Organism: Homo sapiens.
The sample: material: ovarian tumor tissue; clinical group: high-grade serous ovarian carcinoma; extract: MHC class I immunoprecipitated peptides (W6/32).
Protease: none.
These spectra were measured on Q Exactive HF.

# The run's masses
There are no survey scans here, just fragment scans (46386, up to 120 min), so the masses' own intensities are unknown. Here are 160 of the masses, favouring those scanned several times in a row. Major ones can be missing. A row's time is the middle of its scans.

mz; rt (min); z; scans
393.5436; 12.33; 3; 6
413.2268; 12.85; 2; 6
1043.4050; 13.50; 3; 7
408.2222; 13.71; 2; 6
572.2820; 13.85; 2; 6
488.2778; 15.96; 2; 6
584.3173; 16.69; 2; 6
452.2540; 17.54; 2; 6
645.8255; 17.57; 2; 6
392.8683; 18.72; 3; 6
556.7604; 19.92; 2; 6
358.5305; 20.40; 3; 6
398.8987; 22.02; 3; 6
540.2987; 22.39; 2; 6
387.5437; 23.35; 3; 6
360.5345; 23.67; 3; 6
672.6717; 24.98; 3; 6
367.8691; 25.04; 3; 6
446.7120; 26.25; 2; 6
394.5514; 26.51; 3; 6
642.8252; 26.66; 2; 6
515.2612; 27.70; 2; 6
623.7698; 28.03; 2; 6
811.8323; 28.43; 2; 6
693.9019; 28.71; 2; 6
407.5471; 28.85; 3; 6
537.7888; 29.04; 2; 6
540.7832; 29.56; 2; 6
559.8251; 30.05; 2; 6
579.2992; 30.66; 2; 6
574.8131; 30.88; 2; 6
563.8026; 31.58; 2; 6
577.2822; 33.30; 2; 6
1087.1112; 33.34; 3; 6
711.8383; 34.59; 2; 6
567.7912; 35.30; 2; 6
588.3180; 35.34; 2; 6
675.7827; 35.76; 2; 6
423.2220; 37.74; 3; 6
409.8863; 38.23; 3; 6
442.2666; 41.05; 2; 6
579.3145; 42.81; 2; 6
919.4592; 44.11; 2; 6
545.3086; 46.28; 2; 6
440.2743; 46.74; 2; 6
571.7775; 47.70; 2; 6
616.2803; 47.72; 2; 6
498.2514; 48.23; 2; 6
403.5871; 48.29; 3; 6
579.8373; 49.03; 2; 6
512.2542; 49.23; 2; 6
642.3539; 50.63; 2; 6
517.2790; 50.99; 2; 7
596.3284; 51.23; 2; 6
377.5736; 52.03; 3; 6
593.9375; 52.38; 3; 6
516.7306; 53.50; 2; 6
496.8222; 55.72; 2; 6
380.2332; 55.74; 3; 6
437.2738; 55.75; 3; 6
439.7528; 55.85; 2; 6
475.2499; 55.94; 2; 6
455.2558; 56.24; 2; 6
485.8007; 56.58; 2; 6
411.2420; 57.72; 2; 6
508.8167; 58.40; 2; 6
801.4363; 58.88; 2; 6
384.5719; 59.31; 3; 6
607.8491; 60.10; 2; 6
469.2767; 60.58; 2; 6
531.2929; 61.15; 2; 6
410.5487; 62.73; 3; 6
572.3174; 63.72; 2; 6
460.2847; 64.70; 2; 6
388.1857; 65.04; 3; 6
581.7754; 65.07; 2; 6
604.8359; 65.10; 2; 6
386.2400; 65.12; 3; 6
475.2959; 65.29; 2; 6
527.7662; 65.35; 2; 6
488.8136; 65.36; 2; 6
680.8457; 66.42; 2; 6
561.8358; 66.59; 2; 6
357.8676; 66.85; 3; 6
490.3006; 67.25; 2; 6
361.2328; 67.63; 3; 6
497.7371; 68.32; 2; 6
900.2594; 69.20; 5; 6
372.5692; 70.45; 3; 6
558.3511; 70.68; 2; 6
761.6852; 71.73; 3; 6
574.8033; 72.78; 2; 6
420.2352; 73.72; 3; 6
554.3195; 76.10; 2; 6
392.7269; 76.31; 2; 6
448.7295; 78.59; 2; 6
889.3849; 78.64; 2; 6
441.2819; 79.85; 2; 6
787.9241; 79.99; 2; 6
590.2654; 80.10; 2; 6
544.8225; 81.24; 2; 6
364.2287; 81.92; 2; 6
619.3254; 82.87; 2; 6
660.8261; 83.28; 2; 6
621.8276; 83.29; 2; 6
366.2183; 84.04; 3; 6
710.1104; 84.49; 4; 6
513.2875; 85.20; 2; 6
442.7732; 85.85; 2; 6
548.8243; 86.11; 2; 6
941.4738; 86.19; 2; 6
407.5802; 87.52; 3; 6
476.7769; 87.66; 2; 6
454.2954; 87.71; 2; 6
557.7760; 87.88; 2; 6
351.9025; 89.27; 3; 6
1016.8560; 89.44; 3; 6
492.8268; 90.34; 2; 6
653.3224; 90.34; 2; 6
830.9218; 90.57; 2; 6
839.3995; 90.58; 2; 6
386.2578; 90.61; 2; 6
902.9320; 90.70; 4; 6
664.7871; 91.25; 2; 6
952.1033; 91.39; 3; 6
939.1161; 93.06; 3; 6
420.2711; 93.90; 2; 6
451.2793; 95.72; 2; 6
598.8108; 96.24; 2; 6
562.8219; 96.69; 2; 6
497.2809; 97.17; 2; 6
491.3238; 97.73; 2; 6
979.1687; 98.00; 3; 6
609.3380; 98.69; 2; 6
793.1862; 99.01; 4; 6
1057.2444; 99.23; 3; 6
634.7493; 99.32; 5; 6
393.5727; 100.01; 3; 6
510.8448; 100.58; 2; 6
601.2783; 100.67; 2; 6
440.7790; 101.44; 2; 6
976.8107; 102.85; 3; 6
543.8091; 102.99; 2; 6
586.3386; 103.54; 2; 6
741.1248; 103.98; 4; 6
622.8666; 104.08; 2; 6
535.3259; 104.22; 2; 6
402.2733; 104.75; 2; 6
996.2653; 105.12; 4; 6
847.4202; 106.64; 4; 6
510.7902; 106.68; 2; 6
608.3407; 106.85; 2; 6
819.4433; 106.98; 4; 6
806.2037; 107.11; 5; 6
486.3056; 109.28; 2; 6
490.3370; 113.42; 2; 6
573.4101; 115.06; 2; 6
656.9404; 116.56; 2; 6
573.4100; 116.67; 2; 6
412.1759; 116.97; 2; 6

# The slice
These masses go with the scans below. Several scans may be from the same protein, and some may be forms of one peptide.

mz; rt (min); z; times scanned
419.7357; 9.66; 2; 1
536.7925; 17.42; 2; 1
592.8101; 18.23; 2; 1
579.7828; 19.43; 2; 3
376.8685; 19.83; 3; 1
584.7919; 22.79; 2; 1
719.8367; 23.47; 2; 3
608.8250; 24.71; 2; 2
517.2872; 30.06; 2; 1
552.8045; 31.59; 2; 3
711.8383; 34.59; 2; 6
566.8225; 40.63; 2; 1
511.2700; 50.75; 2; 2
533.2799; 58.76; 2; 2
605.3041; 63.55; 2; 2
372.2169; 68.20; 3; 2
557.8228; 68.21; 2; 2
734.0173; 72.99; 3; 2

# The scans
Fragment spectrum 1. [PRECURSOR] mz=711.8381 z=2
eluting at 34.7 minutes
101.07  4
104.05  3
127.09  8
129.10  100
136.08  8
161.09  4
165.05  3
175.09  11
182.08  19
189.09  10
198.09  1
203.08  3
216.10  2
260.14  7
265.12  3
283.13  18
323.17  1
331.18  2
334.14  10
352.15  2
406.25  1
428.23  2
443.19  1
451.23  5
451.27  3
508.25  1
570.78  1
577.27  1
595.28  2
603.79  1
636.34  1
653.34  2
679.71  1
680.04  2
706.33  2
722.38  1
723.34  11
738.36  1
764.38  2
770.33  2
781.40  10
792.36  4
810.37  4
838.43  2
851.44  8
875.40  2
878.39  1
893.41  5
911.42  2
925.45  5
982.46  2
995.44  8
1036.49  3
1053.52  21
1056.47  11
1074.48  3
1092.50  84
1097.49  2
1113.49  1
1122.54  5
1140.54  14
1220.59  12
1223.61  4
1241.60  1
Proposed sequence: AMKPPGAQGSQSTY
Confidence: 99%
Alternative assignments: none close
Ions assigned:
101.07 → imm Q
104.05 → imm M
136.08 → imm Y
161.09 → internal ST-CO
175.09 → a2
182.08 → y1
189.09 → internal ST
198.09 → internal SQ-H2O
203.08 → b2
216.10 → internal SQ
260.14 → internal MK
265.12 → y2-H2O
283.13 → y2
323.17 → internal PPGA
331.18 → b3
352.15 → y3-H2O
428.23 → b4
451.23 → internal PPGAQ
508.25 → internal PPGAQG
570.78 → b12²⁺
653.34 → b7
764.38 → b8-NH3
770.33 → y7
781.40 → b8
838.43 → b9
925.45 → b10
995.44 → y10
1036.49 → b11-NH3
1053.52 → b11
1074.48 → y11-H2O
1092.50 → y11
1122.54 → b12-H2O
1140.54 → b12
1220.59 → y12
1241.60 → b13

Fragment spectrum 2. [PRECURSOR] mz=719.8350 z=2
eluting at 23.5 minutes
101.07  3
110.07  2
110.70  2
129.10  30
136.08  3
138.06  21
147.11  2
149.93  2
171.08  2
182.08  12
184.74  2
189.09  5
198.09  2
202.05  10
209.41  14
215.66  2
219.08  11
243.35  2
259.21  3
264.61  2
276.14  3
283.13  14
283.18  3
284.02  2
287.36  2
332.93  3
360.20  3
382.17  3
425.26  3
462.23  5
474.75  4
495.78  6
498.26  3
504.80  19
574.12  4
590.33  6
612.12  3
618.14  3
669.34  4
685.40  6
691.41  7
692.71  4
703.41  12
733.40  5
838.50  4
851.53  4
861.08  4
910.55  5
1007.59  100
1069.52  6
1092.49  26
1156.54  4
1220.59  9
Compared with scan 1, this peptide measures about 15.99 Da heavier. The peaks in common include that scan's y1, y2, y11 and y12. Shifted by that mass: that scan's b2 to 219.08, b7 to 669.34, b11 to 1069.52, b12 to 1156.54.
Proposed sequence: AM(ox)KPPGAQGSQSTY
Confidence: 90%
Alternative assignments: none close
Ions assigned:
101.07 → imm Q
136.08 → imm Y
182.08 → y1
219.08 → b2
283.13 → y2
283.18 → b3-CH4SO
462.23 → b10-H2O²⁺
669.34 → b7
733.40 → b8-CH4SO
1069.52 → b11
1092.49 → y11
1156.54 → b12
1220.59 → y12

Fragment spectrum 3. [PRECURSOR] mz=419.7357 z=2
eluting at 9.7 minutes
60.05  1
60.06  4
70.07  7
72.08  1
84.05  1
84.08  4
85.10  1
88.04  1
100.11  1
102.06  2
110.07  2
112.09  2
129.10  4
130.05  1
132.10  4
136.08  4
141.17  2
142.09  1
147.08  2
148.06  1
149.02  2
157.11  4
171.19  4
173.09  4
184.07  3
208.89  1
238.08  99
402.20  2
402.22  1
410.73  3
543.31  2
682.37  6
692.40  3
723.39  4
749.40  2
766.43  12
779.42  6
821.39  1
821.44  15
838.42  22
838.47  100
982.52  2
Proposed sequence: RERLHGA
Confidence: 25%
Alternative assignments: RPGPRAGGA (confidence 25%); RPAGPGRGA (confidence 10%)
The fragments do not clearly separate these candidates.
Ions assigned for the first candidate:
84.05 → imm E-H2O
102.06 → imm E
110.07 → imm H
112.09 → imm R-NH3
147.08 → y2
410.73 → parent-H2O²⁺
682.37 → y6
692.40 → b5
838.47 → parent

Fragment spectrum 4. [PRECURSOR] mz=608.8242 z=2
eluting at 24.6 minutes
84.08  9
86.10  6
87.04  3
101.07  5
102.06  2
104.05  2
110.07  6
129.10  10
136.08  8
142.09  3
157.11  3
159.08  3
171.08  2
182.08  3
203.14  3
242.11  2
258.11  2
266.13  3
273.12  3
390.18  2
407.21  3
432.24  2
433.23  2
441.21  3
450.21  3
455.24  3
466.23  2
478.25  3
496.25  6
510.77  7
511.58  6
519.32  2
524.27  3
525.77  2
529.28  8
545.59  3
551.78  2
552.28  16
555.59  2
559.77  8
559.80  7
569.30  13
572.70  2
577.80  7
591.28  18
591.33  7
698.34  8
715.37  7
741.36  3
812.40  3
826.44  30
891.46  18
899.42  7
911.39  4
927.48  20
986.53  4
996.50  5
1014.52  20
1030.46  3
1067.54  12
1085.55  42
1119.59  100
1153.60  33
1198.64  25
Proposed sequence: RQFHEKTSAL
Confidence: 99%
Alternative assignments: none close
Ions assigned:
84.08 → imm K-NH3
86.10 → imm L/I
101.07 → imm Q
102.06 → imm E
110.07 → imm H
203.14 → y2
432.24 → b3
455.24 → b7-H2O²⁺
496.25 → internal HEKT
519.32 → y5
569.30 → b4
698.34 → b5
826.44 → b6
927.48 → b7
996.50 → b8-H2O
1014.52 → b8
1067.54 → b9-H2O
1085.55 → b9

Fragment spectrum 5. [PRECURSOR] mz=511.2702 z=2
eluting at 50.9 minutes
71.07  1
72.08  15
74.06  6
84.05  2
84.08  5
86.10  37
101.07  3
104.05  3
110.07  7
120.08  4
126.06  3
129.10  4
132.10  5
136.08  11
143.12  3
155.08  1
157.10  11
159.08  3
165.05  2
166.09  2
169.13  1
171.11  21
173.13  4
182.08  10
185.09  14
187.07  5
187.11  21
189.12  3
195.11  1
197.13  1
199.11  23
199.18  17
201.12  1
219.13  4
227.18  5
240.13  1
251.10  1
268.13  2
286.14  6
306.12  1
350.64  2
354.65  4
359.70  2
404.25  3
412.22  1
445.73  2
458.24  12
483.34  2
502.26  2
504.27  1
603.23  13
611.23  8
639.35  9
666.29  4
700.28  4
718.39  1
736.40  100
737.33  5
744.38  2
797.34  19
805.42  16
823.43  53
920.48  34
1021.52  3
Proposed sequence: TPSPTRYSL
Confidence: 99%
Alternative assignments: none close
Ions assigned:
74.06 → a1
86.10 → imm L/I
132.10 → y1
136.08 → imm Y
157.10 → internal PS-CO
171.11 → a2
185.09 → internal PS
199.11 → b2
201.12 → y2-H2O
219.13 → y2
251.10 → internal YS
268.13 → b3-H2O
286.14 → b3
359.70 → y6-H2O²⁺
412.22 → y7²⁺
445.73 → b8²⁺
502.26 → parent-H2O²⁺
639.35 → y5
718.39 → y6-H2O
736.40 → y6
805.42 → y7-H2O
823.43 → y7
920.48 → y8

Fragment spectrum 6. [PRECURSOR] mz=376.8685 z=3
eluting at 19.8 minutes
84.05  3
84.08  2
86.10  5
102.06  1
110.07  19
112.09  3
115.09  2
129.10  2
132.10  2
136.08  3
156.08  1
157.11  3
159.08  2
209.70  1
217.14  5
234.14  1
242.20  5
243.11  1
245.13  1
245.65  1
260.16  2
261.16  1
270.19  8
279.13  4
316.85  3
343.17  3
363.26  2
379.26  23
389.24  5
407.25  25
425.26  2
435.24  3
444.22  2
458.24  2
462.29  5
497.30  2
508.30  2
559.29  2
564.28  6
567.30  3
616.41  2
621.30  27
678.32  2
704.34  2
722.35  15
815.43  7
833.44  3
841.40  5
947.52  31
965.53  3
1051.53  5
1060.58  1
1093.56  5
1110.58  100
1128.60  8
Proposed sequence: RIHTGERPY
Confidence: 50%
Alternative assignments: RLHTGERPY (confidence 50%)
These differ only by I and L, which have the same mass.
Ions assigned for the first candidate:
84.05 → imm E-H2O
86.10 → imm L/I
102.06 → imm E
110.07 → imm H
112.09 → imm R-NH3
136.08 → imm Y
159.08 → internal TG
242.20 → a2
245.65 → b4-H2O²⁺
270.19 → b2
279.13 → y2
343.17 → internal GER
379.26 → a3
389.24 → b3-H2O
407.25 → b3
435.24 → y3
444.22 → internal TGER
508.30 → b4
564.28 → y4
621.30 → y5
704.34 → y6-H2O
722.35 → y6
833.44 → b7-NH3
841.40 → y7-H2O
947.52 → b8
1128.60 → parent

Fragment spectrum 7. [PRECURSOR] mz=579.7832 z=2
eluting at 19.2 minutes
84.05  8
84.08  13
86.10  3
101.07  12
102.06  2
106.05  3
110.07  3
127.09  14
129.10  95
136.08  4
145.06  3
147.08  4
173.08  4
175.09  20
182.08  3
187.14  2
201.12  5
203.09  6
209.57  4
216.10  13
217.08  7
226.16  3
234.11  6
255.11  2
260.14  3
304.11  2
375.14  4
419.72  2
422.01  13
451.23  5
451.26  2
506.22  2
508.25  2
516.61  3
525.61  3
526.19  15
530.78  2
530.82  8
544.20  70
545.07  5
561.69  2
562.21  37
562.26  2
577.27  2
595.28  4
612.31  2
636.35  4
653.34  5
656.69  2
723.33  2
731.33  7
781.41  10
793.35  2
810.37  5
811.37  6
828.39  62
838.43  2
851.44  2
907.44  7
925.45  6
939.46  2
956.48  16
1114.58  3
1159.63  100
Relative to scan 1, the neutral mass is about 264.11 Da lighter. The peaks in common include scan 1's b2, b7, b8 and b9. Moved by the same mass: scan 1's y7 to 506.22 (y5 here), y10 to 731.33 (y8 here), y11 to 828.39 (y9 here), y12 to 956.48 (y10 here).
Proposed sequence: AMKPPGAQGSQS
Confidence: 99%
Alternative assignments: none close
Ions assigned:
84.05 → imm Q-NH3
84.08 → imm K-NH3
101.07 → imm Q
106.05 → y1
175.09 → a2
203.09 → b2
216.10 → y2-H2O
217.08 → y2-NH3
234.11 → y2
304.11 → y3-NH3
419.72 → b9²⁺
451.23 → internal PPGAQ
506.22 → y5
508.25 → internal PPGAQG
653.34 → b7
731.33 → y8
781.41 → b8
810.37 → y9-H2O
811.37 → y9-NH3
828.39 → y9
838.43 → b9
907.44 → b10-H2O
939.46 → y10-NH3
956.48 → y10

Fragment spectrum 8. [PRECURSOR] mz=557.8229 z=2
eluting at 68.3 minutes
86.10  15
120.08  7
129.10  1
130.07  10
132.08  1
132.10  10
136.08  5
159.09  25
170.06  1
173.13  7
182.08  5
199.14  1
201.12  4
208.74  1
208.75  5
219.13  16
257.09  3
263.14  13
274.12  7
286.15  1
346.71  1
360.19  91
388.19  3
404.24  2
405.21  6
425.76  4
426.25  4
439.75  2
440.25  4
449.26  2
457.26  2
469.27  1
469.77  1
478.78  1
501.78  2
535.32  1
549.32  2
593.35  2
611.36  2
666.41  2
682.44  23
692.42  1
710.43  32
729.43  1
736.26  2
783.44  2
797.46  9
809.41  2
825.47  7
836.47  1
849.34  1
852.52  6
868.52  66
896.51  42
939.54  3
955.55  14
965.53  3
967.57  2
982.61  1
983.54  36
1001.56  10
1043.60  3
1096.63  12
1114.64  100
Proposed sequence: APRKGTVWSL
Confidence: 99%
Alternative assignments: none close
Ions assigned:
86.10 → imm L/I
132.10 → y1
159.09 → imm W
201.12 → y2-H2O
219.13 → y2
346.71 → b7-H2O²⁺
405.21 → y3
439.75 → b8-H2O²⁺
593.35 → b6-H2O
611.36 → b6
682.44 → a7
692.42 → b7-H2O
710.43 → b7
868.52 → a8
896.51 → b8
955.55 → a9
965.53 → b9-H2O
983.54 → b9
1043.60 → y9
1114.64 → parent

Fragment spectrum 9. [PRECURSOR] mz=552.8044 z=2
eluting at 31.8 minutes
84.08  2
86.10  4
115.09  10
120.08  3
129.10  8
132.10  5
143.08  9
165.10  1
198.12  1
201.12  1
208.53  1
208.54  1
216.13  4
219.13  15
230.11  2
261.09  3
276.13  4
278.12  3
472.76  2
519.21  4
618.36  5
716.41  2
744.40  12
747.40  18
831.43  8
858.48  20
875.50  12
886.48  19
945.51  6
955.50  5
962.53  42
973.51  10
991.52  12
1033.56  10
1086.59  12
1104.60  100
Proposed sequence: AASKERSGVSL
Confidence: 99%
Alternative assignments: none close
Ions assigned:
84.08 → imm K-NH3
86.10 → imm L/I
115.09 → a2
132.10 → y1
143.08 → b2
198.12 → internal SK-H2O
201.12 → y2-H2O
216.13 → internal SK
219.13 → y2
230.11 → b3
472.76 → y9-H2O²⁺
618.36 → y6
747.40 → y7
858.48 → a9
875.50 → y8
886.48 → b9
945.51 → a10
955.50 → b10-H2O
962.53 → y9
973.51 → b10
1033.56 → y10
1104.60 → parent

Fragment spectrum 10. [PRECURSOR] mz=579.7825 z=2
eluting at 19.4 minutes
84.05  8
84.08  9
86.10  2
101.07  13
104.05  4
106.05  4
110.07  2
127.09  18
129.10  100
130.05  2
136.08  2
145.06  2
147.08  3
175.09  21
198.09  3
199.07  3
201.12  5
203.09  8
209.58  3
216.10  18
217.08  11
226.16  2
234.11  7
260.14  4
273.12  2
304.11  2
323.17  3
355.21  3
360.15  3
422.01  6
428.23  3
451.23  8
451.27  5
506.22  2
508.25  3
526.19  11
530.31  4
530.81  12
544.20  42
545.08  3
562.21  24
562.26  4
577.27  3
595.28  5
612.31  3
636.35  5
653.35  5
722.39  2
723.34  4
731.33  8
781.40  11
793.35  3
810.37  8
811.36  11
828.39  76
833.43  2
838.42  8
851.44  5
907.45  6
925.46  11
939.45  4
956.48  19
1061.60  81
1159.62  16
Same precursor as scan 7 and at about the same time. Recurring here: scan 7's b8, b9, y1, y2, y5, y8, y9 and y10.
Proposed sequence: AMKPPGAQGSQS
Confidence: 99%
Alternative assignments: none close
Ions assigned:
84.05 → imm Q-NH3
84.08 → imm K-NH3
101.07 → imm Q
104.05 → imm M
106.05 → y1
175.09 → a2
203.09 → b2
216.10 → y2-H2O
217.08 → y2-NH3
234.11 → y2
273.12 → internal QGS
304.11 → y3-NH3
323.17 → internal PPGA
360.15 → y4-H2O
428.23 → b4
451.23 → internal PPGAQ
506.22 → y5
508.25 → internal PPGAQG
653.35 → b7
731.33 → y8
781.40 → b8
810.37 → y9-H2O
811.36 → y9-NH3
828.39 → y9
838.42 → b9
907.45 → b10-H2O
925.46 → b10
939.45 → y10-NH3
956.48 → y10

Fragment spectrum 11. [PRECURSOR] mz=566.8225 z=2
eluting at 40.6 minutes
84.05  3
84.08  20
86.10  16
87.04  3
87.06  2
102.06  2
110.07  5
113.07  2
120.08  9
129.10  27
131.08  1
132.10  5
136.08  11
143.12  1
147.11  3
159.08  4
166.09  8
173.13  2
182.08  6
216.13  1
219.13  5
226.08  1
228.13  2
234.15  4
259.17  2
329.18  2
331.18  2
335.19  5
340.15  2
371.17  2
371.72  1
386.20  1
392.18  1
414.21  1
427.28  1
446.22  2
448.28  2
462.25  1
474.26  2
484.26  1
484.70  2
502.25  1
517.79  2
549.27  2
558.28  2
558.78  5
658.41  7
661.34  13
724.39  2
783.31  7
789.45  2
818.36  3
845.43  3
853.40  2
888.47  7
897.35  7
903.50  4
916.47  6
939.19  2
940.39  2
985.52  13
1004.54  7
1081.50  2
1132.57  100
Proposed sequence: KTNMPIITSK
Confidence: 90%
Alternative assignments: none close
Ions assigned:
84.08 → imm K-NH3
86.10 → imm L/I
87.06 → imm N
129.10 → y1-H2O
147.11 → y1
216.13 → y2-H2O
234.15 → y2
335.19 → y3
448.28 → y4
658.41 → y6
789.45 → y7
903.50 → y8
1004.54 → y9

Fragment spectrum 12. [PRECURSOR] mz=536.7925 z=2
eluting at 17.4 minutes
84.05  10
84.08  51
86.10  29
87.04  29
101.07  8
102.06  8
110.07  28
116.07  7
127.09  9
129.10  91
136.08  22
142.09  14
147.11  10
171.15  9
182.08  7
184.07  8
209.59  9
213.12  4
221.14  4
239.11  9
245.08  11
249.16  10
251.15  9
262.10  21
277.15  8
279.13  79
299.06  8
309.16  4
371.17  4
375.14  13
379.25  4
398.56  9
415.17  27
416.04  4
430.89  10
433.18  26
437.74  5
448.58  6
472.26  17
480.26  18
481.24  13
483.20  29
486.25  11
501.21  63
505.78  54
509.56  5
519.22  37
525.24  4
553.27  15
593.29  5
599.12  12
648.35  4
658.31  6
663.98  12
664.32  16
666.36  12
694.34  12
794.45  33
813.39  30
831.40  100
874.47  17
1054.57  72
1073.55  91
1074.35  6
Proposed sequence: KIHTGEKPY
Confidence: 50%
Alternative assignments: KLHTGEKPY (confidence 50%)
These differ only by I and L, which have the same mass.
Ions assigned for the first candidate:
84.05 → imm E-H2O
84.08 → imm K-NH3
86.10 → imm L/I
102.06 → imm E
110.07 → imm H
136.08 → imm Y
182.08 → y1
279.13 → y2
379.25 → b3
437.74 → b8-NH3²⁺
593.29 → y5
648.35 → b6-H2O
666.36 → b6
694.34 → y6
794.45 → b7
813.39 → y7-H2O
831.40 → y7
874.47 → b8-NH3

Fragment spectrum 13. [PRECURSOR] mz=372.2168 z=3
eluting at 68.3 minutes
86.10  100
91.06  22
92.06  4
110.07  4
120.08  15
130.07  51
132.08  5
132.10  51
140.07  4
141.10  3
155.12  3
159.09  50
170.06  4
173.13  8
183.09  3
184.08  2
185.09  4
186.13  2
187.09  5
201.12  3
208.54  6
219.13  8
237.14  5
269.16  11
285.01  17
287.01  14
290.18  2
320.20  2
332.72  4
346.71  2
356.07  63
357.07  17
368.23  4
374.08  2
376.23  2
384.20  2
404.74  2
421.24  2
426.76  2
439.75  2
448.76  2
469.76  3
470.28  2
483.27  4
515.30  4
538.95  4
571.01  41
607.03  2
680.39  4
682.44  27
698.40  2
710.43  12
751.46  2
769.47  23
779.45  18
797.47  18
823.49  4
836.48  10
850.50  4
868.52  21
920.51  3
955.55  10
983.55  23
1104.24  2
The same neutral mass as scan 8, in a different charge state and at about the same time. Shared peaks include that scan's b7, b9, y1 and y2.
Proposed sequence: APRKGTVWSL
Confidence: 85%
Alternative assignments: none close
Ions assigned:
86.10 → imm L/I
132.10 → y1
141.10 → a2
159.09 → imm W
201.12 → y2-H2O
219.13 → y2
346.71 → b7-H2O²⁺
439.75 → b8-H2O²⁺
448.76 → b8²⁺
483.27 → b9-H2O²⁺
682.44 → a7
710.43 → b7
955.55 → a9
983.55 → b9

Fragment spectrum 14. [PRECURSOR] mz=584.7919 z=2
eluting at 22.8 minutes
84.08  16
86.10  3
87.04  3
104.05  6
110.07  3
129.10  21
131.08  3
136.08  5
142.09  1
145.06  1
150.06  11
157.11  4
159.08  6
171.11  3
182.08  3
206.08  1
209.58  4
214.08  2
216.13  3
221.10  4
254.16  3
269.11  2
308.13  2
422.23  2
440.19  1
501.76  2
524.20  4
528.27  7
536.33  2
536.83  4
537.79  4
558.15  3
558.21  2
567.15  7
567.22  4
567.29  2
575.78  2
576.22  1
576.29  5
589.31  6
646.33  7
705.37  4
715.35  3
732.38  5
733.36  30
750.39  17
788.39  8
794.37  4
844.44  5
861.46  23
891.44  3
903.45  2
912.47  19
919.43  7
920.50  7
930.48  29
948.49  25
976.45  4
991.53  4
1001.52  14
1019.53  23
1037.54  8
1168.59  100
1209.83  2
Proposed sequence: RPTYAGSKSAM
Confidence: 99%
Alternative assignments: none close
Ions assigned:
84.08 → imm K-NH3
104.05 → imm M
136.08 → imm Y
150.06 → y1
221.10 → y2
254.16 → b2
308.13 → y3
422.23 → b8-H2O²⁺
575.78 → parent-H2O²⁺
576.29 → parent-NH3²⁺
589.31 → b5
646.33 → b6
705.37 → a7
715.35 → b7-H2O
733.36 → b7
844.44 → b8-NH3
861.46 → b8
920.50 → a9
930.48 → b9-H2O
948.49 → b9
991.53 → a10
1001.52 → b10-H2O
1019.53 → b10
1168.59 → parent

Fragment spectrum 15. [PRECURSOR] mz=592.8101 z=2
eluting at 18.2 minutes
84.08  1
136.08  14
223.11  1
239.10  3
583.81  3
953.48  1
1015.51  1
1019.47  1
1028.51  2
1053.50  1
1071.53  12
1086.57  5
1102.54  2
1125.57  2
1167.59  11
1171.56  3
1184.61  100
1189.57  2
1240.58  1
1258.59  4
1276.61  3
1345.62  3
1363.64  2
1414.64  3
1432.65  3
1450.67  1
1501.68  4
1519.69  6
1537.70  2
Proposed sequence: RPQNERANSL
Confidence: 60%
Alternative assignments: none close
Ions assigned:
583.81 → parent-H2O²⁺
1028.51 → y9
1053.50 → b9
1184.61 → parent

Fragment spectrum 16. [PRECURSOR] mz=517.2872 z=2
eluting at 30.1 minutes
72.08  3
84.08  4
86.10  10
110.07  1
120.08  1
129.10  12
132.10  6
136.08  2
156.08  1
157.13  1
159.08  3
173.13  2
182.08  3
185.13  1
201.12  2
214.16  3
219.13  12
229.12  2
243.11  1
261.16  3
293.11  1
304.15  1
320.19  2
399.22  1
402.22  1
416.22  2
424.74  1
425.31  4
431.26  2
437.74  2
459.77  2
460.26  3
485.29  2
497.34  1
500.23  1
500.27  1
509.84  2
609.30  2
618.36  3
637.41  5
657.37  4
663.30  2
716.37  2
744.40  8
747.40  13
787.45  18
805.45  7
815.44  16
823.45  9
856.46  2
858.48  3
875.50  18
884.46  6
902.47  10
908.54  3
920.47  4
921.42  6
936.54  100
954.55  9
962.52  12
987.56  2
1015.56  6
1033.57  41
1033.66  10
Against scan 9, this peptide measures about 71.03 Da lighter. Shared peaks include scan 9's y1, y2, y6, y7, y8 and y9. Moved by the same mass: scan 9's b3 to 159.08 (b2 here), b9 to 815.44 (b8 here), b10 to 902.47 (b9 here).
Proposed sequence: ASKERSGVSL
Confidence: 99%
Alternative assignments: none close
Ions assigned:
72.08 → imm V
84.08 → imm K-NH3
86.10 → imm L/I
132.10 → y1
159.08 → b2
201.12 → y2-H2O
219.13 → y2
399.22 → b8-H2O²⁺
416.22 → b4
618.36 → y6
716.37 → b7
747.40 → y7
787.45 → a8
815.44 → b8
858.48 → y8-NH3
875.50 → y8
884.46 → b9-H2O
902.47 → b9
962.52 → y9
1033.57 → parent

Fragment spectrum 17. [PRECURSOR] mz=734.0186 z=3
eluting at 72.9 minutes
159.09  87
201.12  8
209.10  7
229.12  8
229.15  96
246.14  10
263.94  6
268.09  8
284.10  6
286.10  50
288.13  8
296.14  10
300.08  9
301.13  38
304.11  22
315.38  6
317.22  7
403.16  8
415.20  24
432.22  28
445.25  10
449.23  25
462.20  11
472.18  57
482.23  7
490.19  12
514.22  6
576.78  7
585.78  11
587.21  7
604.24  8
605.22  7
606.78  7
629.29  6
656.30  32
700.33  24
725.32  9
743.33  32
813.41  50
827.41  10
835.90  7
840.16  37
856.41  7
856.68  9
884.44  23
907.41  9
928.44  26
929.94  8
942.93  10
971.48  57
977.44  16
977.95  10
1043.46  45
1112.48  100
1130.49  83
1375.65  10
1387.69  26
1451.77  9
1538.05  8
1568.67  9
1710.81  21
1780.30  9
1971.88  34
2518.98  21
Proposed sequence: DLREDALDDSVSSSSVHASPL
Confidence: 99%
Alternative assignments: none close
Ions assigned:
201.12 → a2
209.10 → internal HA
229.12 → b2
229.15 → y2
296.14 → internal HAS
629.29 → b5
700.33 → b6
813.41 → b7
884.44 → y9
907.41 → b17²⁺
928.44 → b8
942.93 → b18²⁺
971.48 → y10
977.44 → b19-H2O²⁺
1043.46 → b9
1112.48 → b10-H2O
1130.49 → b10
1971.88 → b19

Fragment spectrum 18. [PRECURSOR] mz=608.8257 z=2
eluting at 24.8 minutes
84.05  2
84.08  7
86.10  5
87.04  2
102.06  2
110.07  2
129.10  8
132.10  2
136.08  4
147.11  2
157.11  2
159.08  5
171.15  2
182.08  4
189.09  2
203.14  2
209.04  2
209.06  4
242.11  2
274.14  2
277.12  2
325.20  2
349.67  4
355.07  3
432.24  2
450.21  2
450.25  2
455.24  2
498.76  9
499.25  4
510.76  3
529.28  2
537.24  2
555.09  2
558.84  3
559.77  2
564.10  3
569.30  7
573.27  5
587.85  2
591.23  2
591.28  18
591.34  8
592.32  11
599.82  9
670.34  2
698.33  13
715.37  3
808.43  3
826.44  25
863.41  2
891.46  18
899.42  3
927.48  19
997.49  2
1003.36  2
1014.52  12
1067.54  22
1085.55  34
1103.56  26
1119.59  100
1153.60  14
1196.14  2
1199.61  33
The same precursor as scan 4 and at about the same time. The peaks in common include that scan's b3, b4, b5, b6, b7, b8, b9 and y2.
Proposed sequence: RQFHEKTSAL
Confidence: 99%
Alternative assignments: none close
Ions assigned:
84.05 → imm E-H2O
84.08 → imm K-NH3
86.10 → imm L/I
102.06 → imm E
110.07 → imm H
132.10 → y1
203.14 → y2
349.67 → b5²⁺
432.24 → b3
455.24 → b7-H2O²⁺
498.76 → b8-H2O²⁺
499.25 → b8-NH3²⁺
569.30 → b4
599.82 → parent-H2O²⁺
670.34 → a5
698.33 → b5
808.43 → b6-H2O
826.44 → b6
927.48 → b7
997.49 → b8-NH3
1014.52 → b8
1067.54 → b9-H2O
1085.55 → b9

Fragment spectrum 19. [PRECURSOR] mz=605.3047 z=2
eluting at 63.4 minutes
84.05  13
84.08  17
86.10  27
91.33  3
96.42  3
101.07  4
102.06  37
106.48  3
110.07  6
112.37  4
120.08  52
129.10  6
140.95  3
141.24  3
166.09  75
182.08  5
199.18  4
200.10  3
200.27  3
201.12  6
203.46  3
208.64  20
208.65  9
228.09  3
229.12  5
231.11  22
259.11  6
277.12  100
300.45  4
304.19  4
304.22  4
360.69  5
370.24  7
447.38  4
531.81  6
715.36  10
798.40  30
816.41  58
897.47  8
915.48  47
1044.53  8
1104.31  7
Proposed sequence: KQITEDTVEF
Confidence: 99%
Alternative assignments: none close
Ions assigned:
84.05 → imm E-H2O
84.08 → imm K-NH3
86.10 → imm L/I
101.07 → imm Q
102.06 → imm E
120.08 → imm F
166.09 → y1
201.12 → internal TV
229.12 → internal VE
277.12 → y2-H2O
370.24 → b3
715.36 → b6
798.40 → b7-H2O
816.41 → b7
897.47 → b8-H2O
915.48 → b8
1044.53 → b9

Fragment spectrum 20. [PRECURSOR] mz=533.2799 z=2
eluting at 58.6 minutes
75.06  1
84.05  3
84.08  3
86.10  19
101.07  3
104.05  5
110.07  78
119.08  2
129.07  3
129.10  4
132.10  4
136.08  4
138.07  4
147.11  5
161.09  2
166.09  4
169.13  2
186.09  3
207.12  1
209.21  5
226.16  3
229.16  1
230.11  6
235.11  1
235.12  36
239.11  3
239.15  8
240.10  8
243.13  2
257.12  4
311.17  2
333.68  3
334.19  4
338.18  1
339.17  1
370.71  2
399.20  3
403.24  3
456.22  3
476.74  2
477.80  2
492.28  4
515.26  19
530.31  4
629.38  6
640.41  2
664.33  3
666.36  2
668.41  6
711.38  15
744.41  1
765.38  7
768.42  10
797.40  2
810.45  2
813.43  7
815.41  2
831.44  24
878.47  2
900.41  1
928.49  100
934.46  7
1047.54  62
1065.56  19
Proposed sequence: HPSDRPLML
Confidence: 99%
Alternative assignments: none close
Ions assigned:
86.10 → imm L/I
104.05 → imm M
110.07 → imm H
132.10 → y1
207.12 → a2
235.12 → b2
456.22 → internal PSDR
629.38 → y5
666.36 → internal PSDRPL
744.41 → y6
813.43 → y7-H2O
831.44 → y7
928.49 → y8
934.46 → b8
1065.56 → parent

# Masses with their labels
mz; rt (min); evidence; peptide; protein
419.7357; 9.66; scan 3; RERLHGA (only a guess); -
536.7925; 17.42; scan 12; KIHTGEKPY (I or L uncertain); ZNF334 (or a close relative)
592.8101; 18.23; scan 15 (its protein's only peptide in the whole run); RPQNERANSL (uncertain); PACS2, if the peptide is right (rests on one peptide)
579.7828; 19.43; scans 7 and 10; AMKPPGAQGSQS; CDK2AP2
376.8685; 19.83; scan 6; RIHTGERPY (I or L uncertain); ZNF334 (or a close relative)
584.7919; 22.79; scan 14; RPTYAGSKSAM; CDK2AP2 (or a close relative)
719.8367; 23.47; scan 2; AM(ox)KPPGAQGSQSTY; CDK2AP2
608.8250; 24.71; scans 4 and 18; RQFHEKTSAL; SYNE2
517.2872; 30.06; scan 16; ASKERSGVSL; H1-2 (or a close relative)
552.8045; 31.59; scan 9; AASKERSGVSL; H1-2 (or a close relative)
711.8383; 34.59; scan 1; AMKPPGAQGSQSTY; CDK2AP2
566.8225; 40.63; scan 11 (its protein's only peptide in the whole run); KTNMPIITSK; TSEN2 (rests on one peptide)
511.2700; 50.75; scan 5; TPSPTRYSL; RANBP2
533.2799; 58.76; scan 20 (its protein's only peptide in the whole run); HPSDRPLML; PER2 (rests on one peptide)
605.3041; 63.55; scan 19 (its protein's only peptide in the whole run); KQITEDTVEF; ABCD3 (rests on one peptide)
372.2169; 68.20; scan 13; APRKGTVWSL; GTF3C2
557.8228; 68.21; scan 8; APRKGTVWSL; GTF3C2
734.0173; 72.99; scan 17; DLREDALDDSVSSSSVHASPL; RANBP2 (or a close relative)

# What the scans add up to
- Scans 1, 2, 7, 10 and 14: 3 peptides of Cyclin-dependent kinase 2-associated protein 2 (CDK2AP2, O75956). These scans cover residues 61-74 and 89-99 of its 126 residues. 1 of the peptides could also come from a close relative.
- Scans 5 and 17: 2 peptides of E3 SUMO-protein ligase RanBP2 (RANBP2, P49792). These scans cover residues 779-787 and 2228-2248 of its 3224 residues. 1 of the peptides could also come from a close relative.
- Scans 6 and 12: 2 peptides of Zinc finger protein 334 (ZNF334, Q9HCZ1). These scans cover residues 285-293 and 648-656 of its 680 residues. Each could also come from a close relative.
- Scans 9 and 16: 2 peptides of Histone H1.2 (H1-2, P16403). These scans cover residues 49-59 of its 213 residues. Each could also come from a close relative.